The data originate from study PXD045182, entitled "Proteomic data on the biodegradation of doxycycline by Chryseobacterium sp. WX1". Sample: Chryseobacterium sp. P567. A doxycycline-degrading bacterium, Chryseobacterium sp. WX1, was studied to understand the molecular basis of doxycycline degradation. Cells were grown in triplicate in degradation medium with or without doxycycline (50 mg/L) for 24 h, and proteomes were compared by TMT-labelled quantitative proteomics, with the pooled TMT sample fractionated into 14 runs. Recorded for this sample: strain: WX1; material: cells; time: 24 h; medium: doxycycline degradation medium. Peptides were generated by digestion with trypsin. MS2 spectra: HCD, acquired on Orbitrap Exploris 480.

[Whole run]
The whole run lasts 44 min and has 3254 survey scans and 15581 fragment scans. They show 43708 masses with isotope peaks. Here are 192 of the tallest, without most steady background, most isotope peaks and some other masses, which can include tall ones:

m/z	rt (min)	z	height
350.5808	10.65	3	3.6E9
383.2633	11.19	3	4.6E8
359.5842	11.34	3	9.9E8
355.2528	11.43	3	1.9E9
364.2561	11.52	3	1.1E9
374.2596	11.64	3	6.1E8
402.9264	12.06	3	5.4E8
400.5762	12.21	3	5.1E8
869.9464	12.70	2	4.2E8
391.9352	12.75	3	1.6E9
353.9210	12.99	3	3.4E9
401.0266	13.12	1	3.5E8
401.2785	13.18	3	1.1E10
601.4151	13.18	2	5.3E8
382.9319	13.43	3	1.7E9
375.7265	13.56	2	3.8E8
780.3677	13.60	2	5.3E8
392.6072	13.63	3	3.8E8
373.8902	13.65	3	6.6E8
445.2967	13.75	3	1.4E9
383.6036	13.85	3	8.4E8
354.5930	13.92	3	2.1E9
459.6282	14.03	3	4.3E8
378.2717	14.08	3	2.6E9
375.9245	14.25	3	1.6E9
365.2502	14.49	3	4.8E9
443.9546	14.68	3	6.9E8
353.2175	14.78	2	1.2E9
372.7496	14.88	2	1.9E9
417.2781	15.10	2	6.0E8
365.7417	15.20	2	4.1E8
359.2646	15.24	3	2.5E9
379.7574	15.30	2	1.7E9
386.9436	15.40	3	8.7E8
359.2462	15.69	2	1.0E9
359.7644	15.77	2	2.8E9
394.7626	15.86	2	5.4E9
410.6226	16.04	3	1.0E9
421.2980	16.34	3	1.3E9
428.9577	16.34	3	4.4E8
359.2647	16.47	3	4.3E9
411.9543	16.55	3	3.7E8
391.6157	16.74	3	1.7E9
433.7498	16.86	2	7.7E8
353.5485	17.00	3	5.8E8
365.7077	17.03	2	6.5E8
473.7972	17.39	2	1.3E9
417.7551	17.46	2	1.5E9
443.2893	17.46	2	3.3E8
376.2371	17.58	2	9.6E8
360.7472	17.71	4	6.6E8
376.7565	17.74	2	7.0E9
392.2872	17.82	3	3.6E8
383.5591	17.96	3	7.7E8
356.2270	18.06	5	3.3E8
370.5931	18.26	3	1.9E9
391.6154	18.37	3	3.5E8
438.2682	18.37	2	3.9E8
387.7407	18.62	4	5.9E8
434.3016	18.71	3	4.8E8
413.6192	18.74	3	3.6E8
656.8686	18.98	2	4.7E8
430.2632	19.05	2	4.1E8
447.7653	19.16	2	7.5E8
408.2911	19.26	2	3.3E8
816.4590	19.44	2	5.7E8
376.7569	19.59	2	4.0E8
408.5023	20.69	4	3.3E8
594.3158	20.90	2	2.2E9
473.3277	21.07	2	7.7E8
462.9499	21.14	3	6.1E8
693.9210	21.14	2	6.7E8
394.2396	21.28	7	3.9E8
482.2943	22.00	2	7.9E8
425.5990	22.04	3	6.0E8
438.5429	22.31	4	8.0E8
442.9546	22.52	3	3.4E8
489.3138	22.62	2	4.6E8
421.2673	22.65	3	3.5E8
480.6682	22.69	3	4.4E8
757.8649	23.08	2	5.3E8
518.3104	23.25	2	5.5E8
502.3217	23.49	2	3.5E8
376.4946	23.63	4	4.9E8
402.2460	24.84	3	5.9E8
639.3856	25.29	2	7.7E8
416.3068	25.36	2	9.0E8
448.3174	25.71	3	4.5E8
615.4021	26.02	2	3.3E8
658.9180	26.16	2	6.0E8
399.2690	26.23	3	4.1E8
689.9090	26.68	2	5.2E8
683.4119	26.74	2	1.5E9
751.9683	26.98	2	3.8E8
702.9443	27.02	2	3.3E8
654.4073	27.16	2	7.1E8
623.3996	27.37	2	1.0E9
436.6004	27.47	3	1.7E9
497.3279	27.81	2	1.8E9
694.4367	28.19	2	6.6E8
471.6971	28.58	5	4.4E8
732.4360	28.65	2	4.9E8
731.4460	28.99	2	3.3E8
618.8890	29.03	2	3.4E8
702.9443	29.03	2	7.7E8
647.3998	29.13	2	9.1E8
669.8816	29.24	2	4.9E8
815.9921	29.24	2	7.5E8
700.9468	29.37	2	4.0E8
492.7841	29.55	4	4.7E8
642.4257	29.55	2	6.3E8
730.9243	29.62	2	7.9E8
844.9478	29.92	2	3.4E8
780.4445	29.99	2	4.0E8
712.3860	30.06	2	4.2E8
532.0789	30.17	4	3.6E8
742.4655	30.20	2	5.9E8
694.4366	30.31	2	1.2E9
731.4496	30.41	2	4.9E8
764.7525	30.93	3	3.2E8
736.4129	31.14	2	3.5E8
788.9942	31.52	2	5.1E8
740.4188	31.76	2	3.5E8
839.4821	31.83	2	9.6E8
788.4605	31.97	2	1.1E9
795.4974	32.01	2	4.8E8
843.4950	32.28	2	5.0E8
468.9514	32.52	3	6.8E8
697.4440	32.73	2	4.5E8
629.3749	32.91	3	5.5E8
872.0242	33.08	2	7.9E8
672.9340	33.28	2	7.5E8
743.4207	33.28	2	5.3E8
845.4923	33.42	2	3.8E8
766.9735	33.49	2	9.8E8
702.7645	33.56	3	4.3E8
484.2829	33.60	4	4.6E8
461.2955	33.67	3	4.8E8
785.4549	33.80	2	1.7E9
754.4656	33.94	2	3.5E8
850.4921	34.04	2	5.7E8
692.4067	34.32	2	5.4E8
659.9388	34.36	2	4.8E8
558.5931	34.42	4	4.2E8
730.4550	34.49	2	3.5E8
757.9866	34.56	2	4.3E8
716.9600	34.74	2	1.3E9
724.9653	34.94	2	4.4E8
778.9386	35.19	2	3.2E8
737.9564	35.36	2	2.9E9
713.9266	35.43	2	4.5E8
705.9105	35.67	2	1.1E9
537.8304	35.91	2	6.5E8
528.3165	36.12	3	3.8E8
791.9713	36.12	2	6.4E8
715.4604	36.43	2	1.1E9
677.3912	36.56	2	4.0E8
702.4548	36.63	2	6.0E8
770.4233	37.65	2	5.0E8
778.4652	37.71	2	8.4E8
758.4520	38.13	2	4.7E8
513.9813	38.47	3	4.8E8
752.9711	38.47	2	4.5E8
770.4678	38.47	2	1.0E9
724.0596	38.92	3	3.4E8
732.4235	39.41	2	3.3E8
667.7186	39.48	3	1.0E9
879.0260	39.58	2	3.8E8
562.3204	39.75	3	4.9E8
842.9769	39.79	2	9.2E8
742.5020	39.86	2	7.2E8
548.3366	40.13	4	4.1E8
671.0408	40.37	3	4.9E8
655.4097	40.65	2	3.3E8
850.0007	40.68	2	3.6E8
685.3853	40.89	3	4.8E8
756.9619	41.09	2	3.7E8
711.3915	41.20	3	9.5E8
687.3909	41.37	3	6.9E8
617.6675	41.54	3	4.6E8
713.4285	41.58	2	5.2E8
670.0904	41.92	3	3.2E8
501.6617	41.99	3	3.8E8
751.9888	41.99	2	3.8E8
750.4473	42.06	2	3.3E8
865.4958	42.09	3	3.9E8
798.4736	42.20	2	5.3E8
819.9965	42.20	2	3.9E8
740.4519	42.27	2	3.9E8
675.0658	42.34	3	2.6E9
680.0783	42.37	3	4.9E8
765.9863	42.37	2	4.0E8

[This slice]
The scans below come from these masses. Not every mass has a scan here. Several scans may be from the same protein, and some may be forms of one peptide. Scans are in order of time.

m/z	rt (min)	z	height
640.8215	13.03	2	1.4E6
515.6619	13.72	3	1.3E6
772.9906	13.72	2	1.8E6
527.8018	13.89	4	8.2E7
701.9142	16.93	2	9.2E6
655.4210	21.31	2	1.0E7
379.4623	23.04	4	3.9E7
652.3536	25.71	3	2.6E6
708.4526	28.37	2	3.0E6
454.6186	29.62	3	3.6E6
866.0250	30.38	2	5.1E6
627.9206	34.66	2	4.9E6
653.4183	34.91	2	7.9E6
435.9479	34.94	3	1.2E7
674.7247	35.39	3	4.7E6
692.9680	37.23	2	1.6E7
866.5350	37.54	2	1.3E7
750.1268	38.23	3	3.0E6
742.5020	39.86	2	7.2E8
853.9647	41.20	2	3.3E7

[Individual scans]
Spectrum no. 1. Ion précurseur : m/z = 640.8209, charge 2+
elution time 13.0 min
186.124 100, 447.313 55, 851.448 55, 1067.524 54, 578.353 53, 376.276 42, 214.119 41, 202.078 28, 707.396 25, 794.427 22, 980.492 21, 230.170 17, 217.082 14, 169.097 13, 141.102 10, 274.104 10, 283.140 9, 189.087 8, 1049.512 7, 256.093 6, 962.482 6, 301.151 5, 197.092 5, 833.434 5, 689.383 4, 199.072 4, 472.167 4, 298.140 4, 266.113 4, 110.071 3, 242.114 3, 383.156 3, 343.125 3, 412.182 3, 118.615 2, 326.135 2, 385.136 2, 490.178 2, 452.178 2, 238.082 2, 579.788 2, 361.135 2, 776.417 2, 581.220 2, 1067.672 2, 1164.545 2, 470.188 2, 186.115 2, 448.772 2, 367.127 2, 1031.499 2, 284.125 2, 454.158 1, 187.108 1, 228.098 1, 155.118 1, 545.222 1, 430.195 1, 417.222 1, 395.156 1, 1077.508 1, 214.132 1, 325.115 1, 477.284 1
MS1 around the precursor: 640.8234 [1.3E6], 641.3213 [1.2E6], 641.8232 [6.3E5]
Peak identities: 376.28 -> y1; 447.31 -> y2; 578.35 -> y3; 707.40 -> y4; 794.43 -> y5; 851.45 -> y6; 980.49 -> y7; 1067.52 -> y8; 214.12 -> b2; 301.15 -> b3; 430.20 -> b4; 689.38 -> y4-H2O; 776.42 -> y5-H2O; 833.43 -> y6-H2O; 417.22 -> y6-H2O^2; 962.48 -> y7-H2O; 1049.51 -> y8-H2O; 197.09 -> b2-NH3; 283.14 -> b3-H2O; 284.13 -> b3-NH3; 412.18 -> b4-H2O; 470.19 -> b5-NH3; 186.12 -> a2; 169.10 -> int VS-H2O; 187.11 -> int VS; 189.09 -> int SE-CO; 199.07 -> int SE-H2O; 217.08 -> int SE; 256.09 -> int SEG-H2O; 274.10 -> int SEG; 361.14 -> int SEGS; 230.17 -> cleaved tag
Assignment: NVSEGSEMAK[+229.1629]
Probability: 99%
Other candidates: nothing close
Source protein: PDZ domain-containing protein (EU348_12490, A0A411DNM0, Chryseobacterium indologenes)

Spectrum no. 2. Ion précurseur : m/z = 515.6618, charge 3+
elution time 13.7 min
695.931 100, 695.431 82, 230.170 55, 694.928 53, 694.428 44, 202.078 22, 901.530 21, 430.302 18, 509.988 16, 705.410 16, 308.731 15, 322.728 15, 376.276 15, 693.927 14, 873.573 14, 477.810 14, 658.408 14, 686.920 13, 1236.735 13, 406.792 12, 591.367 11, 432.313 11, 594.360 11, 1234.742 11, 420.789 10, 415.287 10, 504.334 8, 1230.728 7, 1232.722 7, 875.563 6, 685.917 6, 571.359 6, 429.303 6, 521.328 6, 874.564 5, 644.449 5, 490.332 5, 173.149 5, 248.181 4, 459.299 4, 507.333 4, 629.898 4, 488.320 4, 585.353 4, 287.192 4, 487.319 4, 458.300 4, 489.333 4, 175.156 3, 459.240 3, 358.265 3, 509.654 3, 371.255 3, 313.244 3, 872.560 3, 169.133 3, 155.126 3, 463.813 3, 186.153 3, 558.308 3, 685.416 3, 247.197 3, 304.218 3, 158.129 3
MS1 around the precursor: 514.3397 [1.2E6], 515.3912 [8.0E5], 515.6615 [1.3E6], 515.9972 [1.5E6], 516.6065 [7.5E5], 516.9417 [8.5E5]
Peak identities: 376.28 -> y1; 504.33 -> y2; 591.37 -> y3; 705.41 -> y4; 901.53 -> y6; 629.90 -> y7^2; 287.19 -> b1; 644.45 -> b2; 322.73 -> b2^2; 371.26 -> b3^2; 420.79 -> b4^2; 477.81 -> b5^2; 521.33 -> b6^2; 585.35 -> b7^2; 358.27 -> y1-H2O; 509.65 -> precursor-H2O^3; 509.99 -> precursor-NH3^3; 230.17 -> cleaved tag
Assignment: [+229.1629]-GK[+229.1629]PVNSQK[+229.1629]
Probability: 99%
Other candidates: nothing close
Source protein: PDZ domain-containing protein (EU348_12490, A0A411DNM0, Chryseobacterium indologenes)

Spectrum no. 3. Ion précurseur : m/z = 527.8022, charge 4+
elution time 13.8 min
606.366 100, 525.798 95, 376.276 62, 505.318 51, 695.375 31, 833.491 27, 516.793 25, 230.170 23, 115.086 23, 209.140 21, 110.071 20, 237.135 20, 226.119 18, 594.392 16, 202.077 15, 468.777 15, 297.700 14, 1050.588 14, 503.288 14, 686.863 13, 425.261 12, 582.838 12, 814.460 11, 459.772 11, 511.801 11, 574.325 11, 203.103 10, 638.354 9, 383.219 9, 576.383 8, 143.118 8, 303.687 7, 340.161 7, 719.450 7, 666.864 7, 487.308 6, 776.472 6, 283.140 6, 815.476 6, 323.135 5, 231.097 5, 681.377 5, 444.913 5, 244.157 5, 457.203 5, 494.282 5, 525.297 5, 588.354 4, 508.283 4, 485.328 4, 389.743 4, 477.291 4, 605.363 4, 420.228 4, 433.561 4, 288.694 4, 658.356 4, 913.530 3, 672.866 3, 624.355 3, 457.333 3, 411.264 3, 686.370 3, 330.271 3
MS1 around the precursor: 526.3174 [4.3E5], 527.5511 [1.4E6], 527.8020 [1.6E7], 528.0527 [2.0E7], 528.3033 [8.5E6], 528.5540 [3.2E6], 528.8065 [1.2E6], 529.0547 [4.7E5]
Peak identities: 376.28 -> y1; 505.32 -> y2; 606.37 -> y3; 303.69 -> y3^2; 719.45 -> y4; 776.47 -> y5; 833.49 -> y6; 237.14 -> b2; 594.39 -> b3; 297.70 -> b3^2; 389.74 -> b5^2; 425.26 -> b6^2; 468.78 -> b7^2; 1050.59 -> b8; 525.80 -> b8^2; 574.33 -> b9^2; 383.22 -> b9^3; 638.35 -> b10^2; 666.86 -> b11^2; 444.91 -> b11^3; 695.38 -> b12^2; 487.31 -> y2-H2O; 244.16 -> y2-H2O^2; 588.35 -> y3-H2O; 815.48 -> y6-H2O; 576.38 -> b3-H2O; 288.69 -> b3-H2O^2; 459.77 -> b7-H2O^2; 516.79 -> b8-H2O^2; 658.36 -> b11-NH3^2; 686.37 -> b12-H2O^2; 686.86 -> b12-NH3^2; 209.14 -> a2; 203.10 -> int TE-CO; 226.12 -> int PQ; 231.10 -> int TE; 283.14 -> int PQG; 340.16 -> int NPQ; 457.20 -> int PSASN; 457.33 -> int VK[+229.1629]; 110.07 -> immonium H; 230.17 -> cleaved tag
Assignment: HVK[+229.1629]PSASNPQGGITEK[+229.1629]
Probability: 99%
Other candidates: nothing close
Source protein: Large ribosomal subunit protein uL24 (rplX, A0A411DNG5, Chryseobacterium indologenes)

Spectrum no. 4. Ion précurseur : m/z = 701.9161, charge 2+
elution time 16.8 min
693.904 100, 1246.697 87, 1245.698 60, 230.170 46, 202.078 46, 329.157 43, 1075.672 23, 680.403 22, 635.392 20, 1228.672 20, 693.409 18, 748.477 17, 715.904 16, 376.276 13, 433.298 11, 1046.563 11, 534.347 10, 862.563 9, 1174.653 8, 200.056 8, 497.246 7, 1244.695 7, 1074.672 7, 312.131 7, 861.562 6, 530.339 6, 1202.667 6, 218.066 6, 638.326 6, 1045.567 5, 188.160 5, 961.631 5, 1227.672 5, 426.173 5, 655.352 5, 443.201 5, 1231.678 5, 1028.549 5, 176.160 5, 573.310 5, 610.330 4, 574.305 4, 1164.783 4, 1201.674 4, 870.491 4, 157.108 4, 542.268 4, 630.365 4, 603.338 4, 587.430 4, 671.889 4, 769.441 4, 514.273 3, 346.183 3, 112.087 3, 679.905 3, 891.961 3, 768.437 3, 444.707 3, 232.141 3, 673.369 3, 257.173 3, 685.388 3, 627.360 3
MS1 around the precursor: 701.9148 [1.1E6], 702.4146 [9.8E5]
Peak identities: 376.28 -> y1; 433.30 -> y2; 534.35 -> y3; 635.39 -> y4; 748.48 -> y5; 861.56 -> y6; 1074.67 -> y8; 329.16 -> b3; 443.20 -> b4; 542.27 -> b5; 655.35 -> b6; 768.44 -> b7; 312.13 -> b3-NH3; 426.17 -> b4-NH3; 638.33 -> b6-NH3; 514.27 -> a5; 627.36 -> a6; 112.09 -> immonium R-NH3; 230.17 -> cleaved tag
Assignment: RGDNVIITTGK[+229.1629]
Probability: 99%
Other candidates: nothing close
Source protein: Large ribosomal subunit protein uL24 (rplX, A0A411DNG5, Chryseobacterium indologenes)

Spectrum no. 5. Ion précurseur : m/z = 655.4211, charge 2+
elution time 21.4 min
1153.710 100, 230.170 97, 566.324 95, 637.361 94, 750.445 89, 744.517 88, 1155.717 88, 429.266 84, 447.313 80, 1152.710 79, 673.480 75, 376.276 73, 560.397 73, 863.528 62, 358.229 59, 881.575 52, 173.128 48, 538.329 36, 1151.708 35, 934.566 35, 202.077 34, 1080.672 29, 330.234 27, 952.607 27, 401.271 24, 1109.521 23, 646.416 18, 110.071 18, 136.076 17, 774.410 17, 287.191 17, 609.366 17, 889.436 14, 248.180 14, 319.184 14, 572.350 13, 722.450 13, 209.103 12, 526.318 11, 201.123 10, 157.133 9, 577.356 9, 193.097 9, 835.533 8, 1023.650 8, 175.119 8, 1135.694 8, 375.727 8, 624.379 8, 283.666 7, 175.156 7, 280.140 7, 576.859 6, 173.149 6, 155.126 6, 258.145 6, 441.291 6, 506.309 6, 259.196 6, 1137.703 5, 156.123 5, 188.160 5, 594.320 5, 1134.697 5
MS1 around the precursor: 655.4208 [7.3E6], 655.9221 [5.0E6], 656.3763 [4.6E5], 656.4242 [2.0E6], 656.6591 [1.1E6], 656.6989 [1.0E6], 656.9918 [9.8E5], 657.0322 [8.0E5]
Peak identities: 376.28 -> y1; 447.31 -> y2; 560.40 -> y3; 673.48 -> y4; 744.52 -> y5; 881.58 -> y6; 441.29 -> y6^2; 952.61 -> y7; 1023.65 -> y8; 287.19 -> b1; 358.23 -> b2; 429.27 -> b3; 566.32 -> b4; 283.67 -> b4^2; 637.36 -> b5; 319.18 -> b5^2; 750.45 -> b6; 375.73 -> b6^2; 863.53 -> b7; 934.57 -> b8; 259.20 -> a1; 330.23 -> a2; 401.27 -> a3; 538.33 -> a4; 609.37 -> a5; 722.45 -> a6; 835.53 -> a7; 646.42 -> precursor-H2O^2; 209.10 -> int AH; 280.14 -> int AAH; 110.07 -> immonium H; 230.17 -> cleaved tag
Assignment: [+229.1629]-GAAHALLAK[+229.1629]
Probability: 99%
Other candidates: nothing close
Source protein: RagB/SusD family nutrient uptake outer membrane protein (EU348_03055, A0A411DIM2, Chryseobacterium indologenes)

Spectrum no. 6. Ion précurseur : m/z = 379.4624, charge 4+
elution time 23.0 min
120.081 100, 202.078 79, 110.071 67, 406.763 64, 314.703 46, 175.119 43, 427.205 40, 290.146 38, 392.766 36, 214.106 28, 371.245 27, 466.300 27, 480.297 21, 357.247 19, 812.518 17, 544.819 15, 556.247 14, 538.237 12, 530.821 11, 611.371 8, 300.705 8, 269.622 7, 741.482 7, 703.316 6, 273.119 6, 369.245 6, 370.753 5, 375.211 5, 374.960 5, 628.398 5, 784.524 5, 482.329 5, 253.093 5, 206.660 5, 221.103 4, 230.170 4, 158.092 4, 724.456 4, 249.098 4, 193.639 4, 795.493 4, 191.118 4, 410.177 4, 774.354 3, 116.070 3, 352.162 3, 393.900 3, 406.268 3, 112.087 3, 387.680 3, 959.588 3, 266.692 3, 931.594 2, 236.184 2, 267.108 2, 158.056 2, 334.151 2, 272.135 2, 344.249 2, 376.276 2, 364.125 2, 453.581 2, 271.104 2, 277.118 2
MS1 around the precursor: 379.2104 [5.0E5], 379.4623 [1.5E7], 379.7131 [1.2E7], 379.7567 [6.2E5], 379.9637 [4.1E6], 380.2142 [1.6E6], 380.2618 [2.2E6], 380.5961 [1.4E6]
Peak identities: 175.12 -> y1; 290.15 -> y2; 427.21 -> y3; 214.11 -> y3^2; 556.25 -> y4; 703.32 -> y5; 352.16 -> y5^2; 774.35 -> y6; 387.68 -> y6^2; 193.64 -> b1^2; 628.40 -> b3; 314.70 -> b3^2; 741.48 -> b4; 371.25 -> b4^2; 812.52 -> b5; 406.76 -> b5^2; 959.59 -> b6; 480.30 -> b6^2; 544.82 -> b7^2; 158.09 -> y1-NH3; 272.14 -> y2-H2O; 273.12 -> y2-NH3; 410.18 -> y3-NH3; 538.24 -> y4-H2O; 269.62 -> y4-H2O^2; 482.33 -> b2-NH3; 611.37 -> b3-NH3; 724.46 -> b4-NH3; 795.49 -> b5-NH3; 784.52 -> a5; 931.59 -> a6; 374.96 -> precursor-H2O^4; 249.10 -> int EH-H2O; 253.09 -> int HD; 267.11 -> int EH; 277.12 -> int FE; 110.07 -> immonium H; 112.09 -> immonium R-NH3; 120.08 -> immonium F; 230.17 -> cleaved tag; 375.21 -> precursor-H2O^4 M+1
Assignment: [+229.1629]-RLELAFEHDR
Probability: 99%
Other candidates: nothing close
Source protein: RagB/SusD family nutrient uptake outer membrane protein (EU348_03055, A0A411DIM2, Chryseobacterium indologenes)

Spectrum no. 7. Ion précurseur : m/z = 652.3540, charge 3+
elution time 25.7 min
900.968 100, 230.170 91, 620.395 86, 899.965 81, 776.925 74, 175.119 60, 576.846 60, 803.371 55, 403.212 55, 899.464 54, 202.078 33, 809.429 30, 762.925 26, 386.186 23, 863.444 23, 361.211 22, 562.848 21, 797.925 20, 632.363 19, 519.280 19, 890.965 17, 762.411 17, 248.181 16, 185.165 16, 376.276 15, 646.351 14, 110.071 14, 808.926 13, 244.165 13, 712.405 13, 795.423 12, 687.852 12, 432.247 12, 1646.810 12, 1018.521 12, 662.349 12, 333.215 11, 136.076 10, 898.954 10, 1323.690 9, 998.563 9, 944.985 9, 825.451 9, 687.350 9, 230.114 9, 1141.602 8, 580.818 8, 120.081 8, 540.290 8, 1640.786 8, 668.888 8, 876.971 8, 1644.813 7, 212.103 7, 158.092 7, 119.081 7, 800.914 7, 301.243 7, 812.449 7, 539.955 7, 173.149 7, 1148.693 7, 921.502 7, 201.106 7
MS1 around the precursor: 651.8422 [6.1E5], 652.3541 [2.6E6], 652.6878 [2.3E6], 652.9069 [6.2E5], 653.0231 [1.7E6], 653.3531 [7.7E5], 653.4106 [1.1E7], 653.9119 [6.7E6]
Peak identities: 175.12 -> y1; 403.21 -> y3; 803.37 -> y7; 580.82 -> y8^2; 1323.69 -> y9; 662.35 -> y9^2; 762.41 -> y11^2; 797.93 -> y12^2; 361.21 -> b1; 432.25 -> b2; 519.28 -> b3; 632.36 -> b4; 795.42 -> b5; 576.85 -> b6^2; 668.89 -> b8^2; 712.41 -> b9^2; 776.93 -> b10^2; 825.45 -> b11^2; 890.97 -> b12^2; 158.09 -> y1-NH3; 386.19 -> y3-NH3; 333.22 -> a1; 646.35 -> precursor-H2O^3; 136.08 -> immonium Y; 230.17 -> cleaved tag
Assignment: [+229.1629]-MASIYK[+229.1629]PSSEPMR
Probability: 99%
Other candidates: nothing close
Source protein: non-specific protein-tyrosine kinase (EU348_12755, A0A411DNQ4, Chryseobacterium indologenes)

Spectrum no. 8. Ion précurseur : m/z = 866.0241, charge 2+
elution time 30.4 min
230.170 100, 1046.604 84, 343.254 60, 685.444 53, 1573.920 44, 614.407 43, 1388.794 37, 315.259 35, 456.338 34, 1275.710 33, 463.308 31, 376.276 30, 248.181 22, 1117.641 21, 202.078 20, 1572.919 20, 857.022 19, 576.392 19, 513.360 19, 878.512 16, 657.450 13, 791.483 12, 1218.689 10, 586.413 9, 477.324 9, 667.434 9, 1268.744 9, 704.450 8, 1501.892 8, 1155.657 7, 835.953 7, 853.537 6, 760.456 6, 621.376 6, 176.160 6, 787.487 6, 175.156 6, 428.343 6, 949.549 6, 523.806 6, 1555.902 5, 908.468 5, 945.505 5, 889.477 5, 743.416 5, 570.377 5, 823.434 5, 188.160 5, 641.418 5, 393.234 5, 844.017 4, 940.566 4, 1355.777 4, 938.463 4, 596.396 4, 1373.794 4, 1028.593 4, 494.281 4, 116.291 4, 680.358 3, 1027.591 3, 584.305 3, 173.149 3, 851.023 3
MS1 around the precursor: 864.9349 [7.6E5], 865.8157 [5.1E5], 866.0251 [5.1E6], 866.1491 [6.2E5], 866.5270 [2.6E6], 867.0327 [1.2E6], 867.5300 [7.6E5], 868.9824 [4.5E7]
Peak identities: 376.28 -> y1; 463.31 -> y2; 576.39 -> y3; 704.45 -> y4; 791.48 -> y5; 878.51 -> y6; 949.55 -> y7; 1046.60 -> y8; 523.81 -> y8^2; 1117.64 -> y9; 1218.69 -> y10; 1275.71 -> y11; 1388.79 -> y12; 343.25 -> b1; 456.34 -> b2; 513.36 -> b3; 614.41 -> b4; 685.44 -> b5; 853.54 -> b7; 940.57 -> b8; 1027.59 -> b9; 1155.66 -> b10; 1268.74 -> b11; 1355.78 -> b12; 1028.59 -> y8-H2O; 596.40 -> b4-H2O; 667.43 -> b5-H2O; 315.26 -> a1; 428.34 -> a2; 586.41 -> a4; 657.45 -> a5; 857.02 -> precursor-H2O^2; 584.31 -> int PASSQL; 230.17 -> cleaved tag
Assignment: [+229.1629]-ILGTAPASSQLSK[+229.1629]
Probability: 99%
Other candidates: nothing close
Source protein: YjgP/YjgQ family permease (EU348_17720, A0A411DRB7, Chryseobacterium indologenes)

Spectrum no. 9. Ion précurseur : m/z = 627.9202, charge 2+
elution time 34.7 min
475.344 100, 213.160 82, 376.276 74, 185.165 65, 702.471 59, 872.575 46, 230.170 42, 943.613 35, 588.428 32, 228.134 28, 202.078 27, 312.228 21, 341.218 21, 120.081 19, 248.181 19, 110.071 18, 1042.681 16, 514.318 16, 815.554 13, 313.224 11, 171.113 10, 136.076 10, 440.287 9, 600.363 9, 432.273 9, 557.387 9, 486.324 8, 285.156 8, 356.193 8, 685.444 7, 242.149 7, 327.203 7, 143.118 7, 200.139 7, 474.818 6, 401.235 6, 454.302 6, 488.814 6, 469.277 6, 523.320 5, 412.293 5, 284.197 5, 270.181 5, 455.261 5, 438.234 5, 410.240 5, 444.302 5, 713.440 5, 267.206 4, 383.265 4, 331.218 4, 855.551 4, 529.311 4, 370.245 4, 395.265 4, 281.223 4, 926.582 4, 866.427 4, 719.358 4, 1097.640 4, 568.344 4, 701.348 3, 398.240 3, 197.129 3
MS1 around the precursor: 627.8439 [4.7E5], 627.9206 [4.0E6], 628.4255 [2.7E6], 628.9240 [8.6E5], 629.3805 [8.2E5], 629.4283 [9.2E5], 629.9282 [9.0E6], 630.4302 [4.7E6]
Peak identities: 376.28 -> y1; 475.34 -> y2; 588.43 -> y3; 702.47 -> y4; 815.55 -> y5; 872.58 -> y6; 943.61 -> y7; 1042.68 -> y8; 213.16 -> b2; 312.23 -> b3; 383.27 -> b4; 440.29 -> b5; 685.44 -> y4-NH3; 855.55 -> y6-NH3; 926.58 -> y7-NH3; 185.17 -> a2; 412.29 -> a5; 143.12 -> int VA-CO; 171.11 -> int VA; 200.14 -> int LN-CO; 228.13 -> int LN; 242.15 -> int AGL; 284.20 -> int IVA; 285.16 -> int GLN; 327.20 -> int NIV; 341.22 -> int LNI; 356.19 -> int AGLN; 398.24 -> int GLNI; 230.17 -> cleaved tag
Assignment: VIVAGLNIVK[+229.1629]
Probability: 99%
Other candidates: nothing close
Source protein: Large ribosomal subunit protein uL24 (rplX, A0A411DNG5, Chryseobacterium indologenes)

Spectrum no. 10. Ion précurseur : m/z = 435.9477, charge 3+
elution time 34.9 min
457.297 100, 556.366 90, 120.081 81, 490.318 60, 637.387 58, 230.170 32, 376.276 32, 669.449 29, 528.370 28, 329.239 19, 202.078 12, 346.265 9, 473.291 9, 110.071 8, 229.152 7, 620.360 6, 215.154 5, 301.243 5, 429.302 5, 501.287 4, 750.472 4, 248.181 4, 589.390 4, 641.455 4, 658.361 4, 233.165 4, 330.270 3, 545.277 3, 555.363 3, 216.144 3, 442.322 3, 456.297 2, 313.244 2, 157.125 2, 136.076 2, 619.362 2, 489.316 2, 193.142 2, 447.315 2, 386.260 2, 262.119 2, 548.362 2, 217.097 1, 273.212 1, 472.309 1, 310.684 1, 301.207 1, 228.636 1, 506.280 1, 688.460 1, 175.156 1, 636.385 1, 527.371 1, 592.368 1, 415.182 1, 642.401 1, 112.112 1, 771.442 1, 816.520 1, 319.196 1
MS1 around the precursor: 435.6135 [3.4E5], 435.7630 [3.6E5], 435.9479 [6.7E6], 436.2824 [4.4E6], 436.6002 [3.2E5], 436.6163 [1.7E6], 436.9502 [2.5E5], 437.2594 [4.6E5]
Peak identities: 376.28 -> y1; 490.32 -> y2; 637.39 -> y3; 319.20 -> y3^2; 750.47 -> y4; 329.24 -> b1; 457.30 -> b2; 556.37 -> b3; 669.45 -> b4; 816.52 -> b5; 472.31 -> y2-H2O; 473.29 -> y2-NH3; 620.36 -> y3-NH3; 310.68 -> y3-NH3^2; 301.24 -> a1; 429.30 -> a2; 528.37 -> a3; 641.46 -> a4; 262.12 -> int FN; 120.08 -> immonium F; 230.17 -> cleaved tag
Assignment: [+229.1629]-VQVLFNK[+229.1629]
Probability: 99%
Other candidates: nothing close
Source protein: non-specific protein-tyrosine kinase (EU348_12755, A0A411DNQ4, Chryseobacterium indologenes)

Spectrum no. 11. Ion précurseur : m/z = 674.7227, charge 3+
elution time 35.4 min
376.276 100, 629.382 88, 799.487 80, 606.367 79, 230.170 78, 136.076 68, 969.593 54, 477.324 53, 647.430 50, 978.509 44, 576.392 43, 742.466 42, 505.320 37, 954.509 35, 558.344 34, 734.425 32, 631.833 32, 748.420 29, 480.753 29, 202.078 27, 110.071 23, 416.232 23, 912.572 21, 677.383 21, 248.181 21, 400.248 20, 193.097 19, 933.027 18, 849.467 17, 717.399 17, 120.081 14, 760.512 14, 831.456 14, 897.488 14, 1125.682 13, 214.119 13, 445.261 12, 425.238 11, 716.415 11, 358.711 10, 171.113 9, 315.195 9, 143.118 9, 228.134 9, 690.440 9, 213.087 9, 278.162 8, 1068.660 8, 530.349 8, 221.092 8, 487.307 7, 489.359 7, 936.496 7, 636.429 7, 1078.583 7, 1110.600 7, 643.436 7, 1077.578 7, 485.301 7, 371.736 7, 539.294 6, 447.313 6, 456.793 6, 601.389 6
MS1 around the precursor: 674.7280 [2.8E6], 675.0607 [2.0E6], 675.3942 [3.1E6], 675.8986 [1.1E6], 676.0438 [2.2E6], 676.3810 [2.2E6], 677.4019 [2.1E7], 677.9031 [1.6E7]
Peak identities: 376.28 -> y1; 477.32 -> y2; 576.39 -> y3; 647.43 -> y4; 760.51 -> y5; 677.38 -> b4; 748.42 -> b5; 849.47 -> b6; 978.51 -> b7; 1077.58 -> b8; 831.46 -> b6-H2O; 120.08 -> immonium F; 230.17 -> cleaved tag; 1078.58 -> b8 M+1
Assignment: [+229.1629]-QFTAATEVNALAVTK[+229.1629]
Probability: 99%
Other candidates: nothing close
Source protein: Signal recognition particle receptor FtsY (ftsY, A0A1N7LSQ4, Chryseobacterium gambrini)

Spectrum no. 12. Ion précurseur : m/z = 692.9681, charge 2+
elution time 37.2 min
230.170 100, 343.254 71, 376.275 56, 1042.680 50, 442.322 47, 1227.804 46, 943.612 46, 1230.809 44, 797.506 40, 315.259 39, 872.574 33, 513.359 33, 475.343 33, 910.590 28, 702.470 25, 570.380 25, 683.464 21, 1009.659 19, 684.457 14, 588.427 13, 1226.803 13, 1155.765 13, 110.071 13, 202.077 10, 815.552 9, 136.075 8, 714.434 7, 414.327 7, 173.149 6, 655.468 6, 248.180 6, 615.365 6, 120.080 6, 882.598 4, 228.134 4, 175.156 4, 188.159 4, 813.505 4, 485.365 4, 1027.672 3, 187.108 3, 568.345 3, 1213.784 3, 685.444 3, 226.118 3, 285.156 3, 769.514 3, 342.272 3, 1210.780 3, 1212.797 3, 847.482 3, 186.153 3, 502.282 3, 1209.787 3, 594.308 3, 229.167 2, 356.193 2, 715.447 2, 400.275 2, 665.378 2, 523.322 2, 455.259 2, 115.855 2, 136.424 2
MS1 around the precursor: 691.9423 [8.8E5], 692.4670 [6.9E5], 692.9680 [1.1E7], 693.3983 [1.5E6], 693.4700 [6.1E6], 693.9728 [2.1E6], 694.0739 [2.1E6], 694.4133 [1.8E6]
Relative to scan 9, the neutral mass is about 130.10 Da heavier. Shared peaks include that scan's y1, y2, y3, y4, y5, y6, y7 and y8. Shifted by that mass: scan 9's b2 to 343.25 (b1 here), b3 to 442.32 (b2 here), b4 to 513.36 (b3 here), b5 to 570.38 (b4 here).
Peak identities: 376.28 -> y1; 475.34 -> y2; 588.43 -> y3; 702.47 -> y4; 815.55 -> y5; 872.57 -> y6; 943.61 -> y7; 1042.68 -> y8; 343.25 -> b1; 442.32 -> b2; 513.36 -> b3; 570.38 -> b4; 683.46 -> b5; 797.51 -> b6; 910.59 -> b7; 1009.66 -> b8; 685.44 -> y4-NH3; 315.26 -> a1; 414.33 -> a2; 485.37 -> a3; 655.47 -> a5; 769.51 -> a6; 882.60 -> a7; 684.46 -> precursor-NH3^2; 228.13 -> int LN; 285.16 -> int GLN; 356.19 -> int AGLN; 230.17 -> cleaved tag
Assignment: [+229.1629]-IVAGLNIVK[+229.1629]
Probability: 99%
Other candidates: nothing close
Source protein: Large ribosomal subunit protein uL24 (rplX, A0A411DNG5, Chryseobacterium indologenes)

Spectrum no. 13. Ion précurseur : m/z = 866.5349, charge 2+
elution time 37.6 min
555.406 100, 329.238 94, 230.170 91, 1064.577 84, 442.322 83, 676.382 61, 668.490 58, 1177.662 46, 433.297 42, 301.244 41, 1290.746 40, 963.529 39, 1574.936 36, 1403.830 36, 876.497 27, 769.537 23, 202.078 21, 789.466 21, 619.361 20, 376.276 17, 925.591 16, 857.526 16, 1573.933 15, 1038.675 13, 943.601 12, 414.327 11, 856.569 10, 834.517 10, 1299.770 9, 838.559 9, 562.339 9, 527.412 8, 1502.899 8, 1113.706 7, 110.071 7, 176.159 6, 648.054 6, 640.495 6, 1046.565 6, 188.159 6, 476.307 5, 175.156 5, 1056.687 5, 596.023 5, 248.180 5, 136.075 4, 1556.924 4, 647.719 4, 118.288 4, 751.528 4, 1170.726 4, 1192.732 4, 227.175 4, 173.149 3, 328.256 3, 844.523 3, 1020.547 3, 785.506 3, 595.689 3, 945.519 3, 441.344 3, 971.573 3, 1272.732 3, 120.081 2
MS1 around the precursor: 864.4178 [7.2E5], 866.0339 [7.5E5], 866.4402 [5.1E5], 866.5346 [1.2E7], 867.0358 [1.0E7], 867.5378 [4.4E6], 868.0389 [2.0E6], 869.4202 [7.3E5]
Peak identities: 376.28 -> y1; 433.30 -> y2; 562.34 -> y3; 619.36 -> y4; 676.38 -> y5; 789.47 -> y6; 876.50 -> y7; 963.53 -> y8; 1064.58 -> y9; 1177.66 -> y10; 1290.75 -> y11; 1403.83 -> y12; 329.24 -> b1; 442.32 -> b2; 555.41 -> b3; 668.49 -> b4; 769.54 -> b5; 856.57 -> b6; 943.60 -> b7; 1056.69 -> b8; 1113.71 -> b9; 1170.73 -> b10; 1299.77 -> b11; 945.52 -> y8-H2O; 1046.57 -> y9-H2O; 1272.73 -> y11-H2O; 751.53 -> b5-H2O; 838.56 -> b6-H2O; 925.59 -> b7-H2O; 1038.68 -> b8-H2O; 301.24 -> a1; 414.33 -> a2; 527.41 -> a3; 640.50 -> a4; 857.53 -> precursor-H2O^2; 227.18 -> int IL; 230.17 -> cleaved tag
Assignment: [+229.1629]-VILITSSIGGEGK[+229.1629]
Probability: 99%
Other candidates: nothing close
Source protein: non-specific protein-tyrosine kinase (EU348_12755, A0A411DNQ4, Chryseobacterium indologenes)

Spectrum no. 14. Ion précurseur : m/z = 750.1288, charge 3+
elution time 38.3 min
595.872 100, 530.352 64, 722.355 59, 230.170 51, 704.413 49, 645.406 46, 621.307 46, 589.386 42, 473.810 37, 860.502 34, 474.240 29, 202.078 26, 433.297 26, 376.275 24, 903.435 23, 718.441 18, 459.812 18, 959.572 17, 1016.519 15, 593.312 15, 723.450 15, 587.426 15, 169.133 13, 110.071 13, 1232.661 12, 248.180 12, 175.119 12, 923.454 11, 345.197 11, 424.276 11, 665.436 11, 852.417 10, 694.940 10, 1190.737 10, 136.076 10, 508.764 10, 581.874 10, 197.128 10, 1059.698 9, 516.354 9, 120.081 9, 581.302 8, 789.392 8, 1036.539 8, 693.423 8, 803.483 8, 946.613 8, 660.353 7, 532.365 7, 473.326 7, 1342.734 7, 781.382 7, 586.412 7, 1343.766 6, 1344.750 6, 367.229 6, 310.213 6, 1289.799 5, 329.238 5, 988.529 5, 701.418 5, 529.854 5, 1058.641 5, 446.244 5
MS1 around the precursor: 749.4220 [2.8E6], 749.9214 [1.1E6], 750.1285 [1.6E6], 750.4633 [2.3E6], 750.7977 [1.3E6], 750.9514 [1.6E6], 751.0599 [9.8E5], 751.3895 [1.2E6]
Peak identities: 376.28 -> y1; 433.30 -> y2; 532.37 -> y3; 589.39 -> y4; 704.41 -> y5; 803.48 -> y6; 860.50 -> y7; 959.57 -> y8; 1058.64 -> y9; 701.42 -> y12^2; 587.43 -> b1; 424.28 -> b3^2; 946.61 -> b4; 473.81 -> b4^2; 1059.70 -> b5; 530.35 -> b5^2; 1190.74 -> b6; 595.87 -> b6^2; 1289.80 -> b7; 645.41 -> b7^2; 694.94 -> b8^2; 723.45 -> b9^2; 136.08 -> immonium Y; 230.17 -> cleaved tag
Assignment: [+229.1629]-K[+229.1629]PYVIMVVGVN[+0.9840]GVGK[+229.1629]
Probability: 99%
Other candidates: nothing close
Source protein: Signal recognition particle receptor FtsY (ftsY, A0A1N7LSQ4, Chryseobacterium gambrini)

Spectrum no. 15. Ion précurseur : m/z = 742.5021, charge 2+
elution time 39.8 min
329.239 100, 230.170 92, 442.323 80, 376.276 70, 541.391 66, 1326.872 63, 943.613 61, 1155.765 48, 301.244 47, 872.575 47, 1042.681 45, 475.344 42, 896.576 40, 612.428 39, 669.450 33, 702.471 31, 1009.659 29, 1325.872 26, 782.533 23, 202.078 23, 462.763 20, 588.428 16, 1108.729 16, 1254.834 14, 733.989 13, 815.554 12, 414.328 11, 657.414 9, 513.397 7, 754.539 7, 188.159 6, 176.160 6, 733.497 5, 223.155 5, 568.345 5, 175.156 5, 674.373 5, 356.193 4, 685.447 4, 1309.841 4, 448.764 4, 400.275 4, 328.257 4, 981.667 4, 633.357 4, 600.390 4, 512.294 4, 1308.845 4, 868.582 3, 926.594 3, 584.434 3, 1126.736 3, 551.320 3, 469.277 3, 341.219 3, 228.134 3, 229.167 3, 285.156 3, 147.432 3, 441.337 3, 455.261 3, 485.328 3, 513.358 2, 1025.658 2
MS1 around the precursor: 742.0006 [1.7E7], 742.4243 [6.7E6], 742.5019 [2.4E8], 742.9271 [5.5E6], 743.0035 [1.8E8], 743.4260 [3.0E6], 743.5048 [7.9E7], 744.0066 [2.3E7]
Relative to scan 9, this peptide measures about 229.16 Da heavier. The peaks in common include scan 9's y1, y2, y3, y4, y5, y6, y7 and y8. Shifted by that mass: that scan's b2 to 442.32, b3 to 541.39, b4 to 612.43, b5 to 669.45.
Peak identities: 376.28 -> y1; 475.34 -> y2; 588.43 -> y3; 702.47 -> y4; 815.55 -> y5; 872.58 -> y6; 943.61 -> y7; 1042.68 -> y8; 1155.77 -> y9; 329.24 -> b1; 442.32 -> b2; 541.39 -> b3; 612.43 -> b4; 669.45 -> b5; 782.53 -> b6; 896.58 -> b7; 1009.66 -> b8; 1108.73 -> b9; 685.45 -> y4-NH3; 926.59 -> y7-NH3; 1025.66 -> y8-NH3; 301.24 -> a1; 414.33 -> a2; 513.40 -> a3; 584.43 -> a4; 754.54 -> a6; 868.58 -> a7; 981.67 -> a8; 733.50 -> precursor-H2O^2; 733.99 -> precursor-NH3^2; 228.13 -> int LN; 285.16 -> int GLN; 341.22 -> int LNI; 356.19 -> int AGLN; 230.17 -> cleaved tag
Assignment: [+229.1629]-VIVAGLNIVK[+229.1629]
Probability: 99%
Other candidates: nothing close
Source protein: Large ribosomal subunit protein uL24 (rplX, A0A411DNG5, Chryseobacterium indologenes)

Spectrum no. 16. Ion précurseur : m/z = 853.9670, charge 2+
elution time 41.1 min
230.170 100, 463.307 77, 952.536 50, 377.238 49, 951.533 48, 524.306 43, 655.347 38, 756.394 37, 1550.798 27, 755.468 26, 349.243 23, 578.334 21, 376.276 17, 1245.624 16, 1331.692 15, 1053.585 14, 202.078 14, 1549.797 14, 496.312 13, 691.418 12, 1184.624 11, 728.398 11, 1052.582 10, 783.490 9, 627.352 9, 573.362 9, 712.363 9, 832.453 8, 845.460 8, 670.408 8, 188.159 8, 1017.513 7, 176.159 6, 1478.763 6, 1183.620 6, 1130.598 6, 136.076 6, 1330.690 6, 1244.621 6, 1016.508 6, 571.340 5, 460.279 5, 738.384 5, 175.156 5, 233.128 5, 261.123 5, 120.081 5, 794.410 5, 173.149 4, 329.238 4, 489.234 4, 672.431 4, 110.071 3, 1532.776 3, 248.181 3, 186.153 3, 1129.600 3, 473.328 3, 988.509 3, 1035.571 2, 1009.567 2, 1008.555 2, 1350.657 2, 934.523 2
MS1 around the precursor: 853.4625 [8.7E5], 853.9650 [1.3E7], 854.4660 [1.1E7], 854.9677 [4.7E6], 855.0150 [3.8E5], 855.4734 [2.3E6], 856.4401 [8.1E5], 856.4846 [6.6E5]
Peak identities: 376.28 -> y1; 463.31 -> y2; 578.33 -> y3; 691.42 -> y4; 951.53 -> y6; 1052.58 -> y7; 1183.62 -> y8; 1330.69 -> y9; 377.24 -> b1; 524.31 -> b2; 655.35 -> b3; 756.39 -> b4; 1016.51 -> b6; 1129.60 -> b7; 1244.62 -> b8; 738.38 -> b4-H2O; 349.24 -> a1; 496.31 -> a2; 627.35 -> a3; 728.40 -> a4; 988.51 -> a6; 233.13 -> int PY-CO; 261.12 -> int PY; 489.23 -> int PYID; 120.08 -> immonium F; 136.08 -> immonium Y; 230.17 -> cleaved tag; 952.54 -> y6 M+1
Assignment: [+229.1629]-FFMTPYIDSK[+229.1629]
Probability: 99%
Other candidates: nothing close
Source protein: ATP synthase subunit delta (atpH, A0AAJ1R441, Chryseobacterium gambrini)

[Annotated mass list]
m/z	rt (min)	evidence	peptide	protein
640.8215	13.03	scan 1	NVSEGSEMAK[+229.1629]	PDZ domain-containing protein (A0A411DNM0)
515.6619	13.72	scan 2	[+229.1629]-GK[+229.1629]PVNSQK[+229.1629]	PDZ domain-containing protein (A0A411DNM0)
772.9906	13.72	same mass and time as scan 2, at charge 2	[+229.1629]-GK[+229.1629]PVNSQK[+229.1629]	PDZ domain-containing protein (A0A411DNM0)
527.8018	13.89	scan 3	HVK[+229.1629]PSASNPQGGITEK[+229.1629]	rplX
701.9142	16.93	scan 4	RGDNVIITTGK[+229.1629]	rplX
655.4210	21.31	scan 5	[+229.1629]-GAAHALLAK[+229.1629]	RagB/SusD family nutrient uptake outer membrane protein (A0A411DIM2)
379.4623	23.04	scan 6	[+229.1629]-RLELAFEHDR	RagB/SusD family nutrient uptake outer membrane protein (A0A411DIM2)
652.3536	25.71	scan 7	[+229.1629]-MASIYK[+229.1629]PSSEPMR	non-specific protein-tyrosine kinase (A0A411DNQ4)
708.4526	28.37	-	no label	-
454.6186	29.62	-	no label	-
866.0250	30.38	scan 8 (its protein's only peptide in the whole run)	[+229.1629]-ILGTAPASSQLSK[+229.1629]	YjgP/YjgQ family permease (A0A411DRB7) (rests on one peptide)
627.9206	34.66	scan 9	VIVAGLNIVK[+229.1629]	rplX
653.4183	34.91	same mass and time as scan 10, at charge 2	[+229.1629]-VQVLFNK[+229.1629]	non-specific protein-tyrosine kinase (A0A411DNQ4)
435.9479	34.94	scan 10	[+229.1629]-VQVLFNK[+229.1629]	non-specific protein-tyrosine kinase (A0A411DNQ4)
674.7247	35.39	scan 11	[+229.1629]-QFTAATEVNALAVTK[+229.1629]	ftsY
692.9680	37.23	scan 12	[+229.1629]-IVAGLNIVK[+229.1629]	rplX
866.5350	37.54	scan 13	[+229.1629]-VILITSSIGGEGK[+229.1629]	non-specific protein-tyrosine kinase (A0A411DNQ4)
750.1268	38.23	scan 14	[+229.1629]-K[+229.1629]PYVIMVVGVN[+0.9840]GVGK[+229.1629]	ftsY
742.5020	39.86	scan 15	[+229.1629]-VIVAGLNIVK[+229.1629]	rplX
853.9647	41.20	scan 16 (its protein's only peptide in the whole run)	[+229.1629]-FFMTPYIDSK[+229.1629]	atpH (rests on one peptide)

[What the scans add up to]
- Scans 1 and 2: 2 peptides of PDZ domain-containing protein (EU348_12490, A0A411DNM0, Chryseobacterium indologenes). These scans cover residues 446-455 and 469-476 of its 508 residues.
- Scans 3, 4, 9, 12 and 15: 4 peptides of Large ribosomal subunit protein uL24 (rplX, A0A411DNG5, Chryseobacterium indologenes). These scans cover residues 8-18, 41-50 and 52-67 of its 108 residues.
- Scans 5 and 6: 2 peptides of RagB/SusD family nutrient uptake outer membrane protein (EU348_03055, A0A411DIM2, Chryseobacterium indologenes). These scans cover residues 220-228 and 424-433 of its 483 residues.
- Scans 7, 10 and 13: 3 peptides of non-specific protein-tyrosine kinase (EU348_12755, A0A411DNQ4, Chryseobacterium indologenes). These scans cover residues 409-421, 616-628 and 827-833 of its 834 residues.
- Scans 11 and 14: 2 peptides of Signal recognition particle receptor FtsY (ftsY, A0A1N7LSQ4, Chryseobacterium gambrini). These scans cover residues 113-127 and 254-268 of its 317 residues.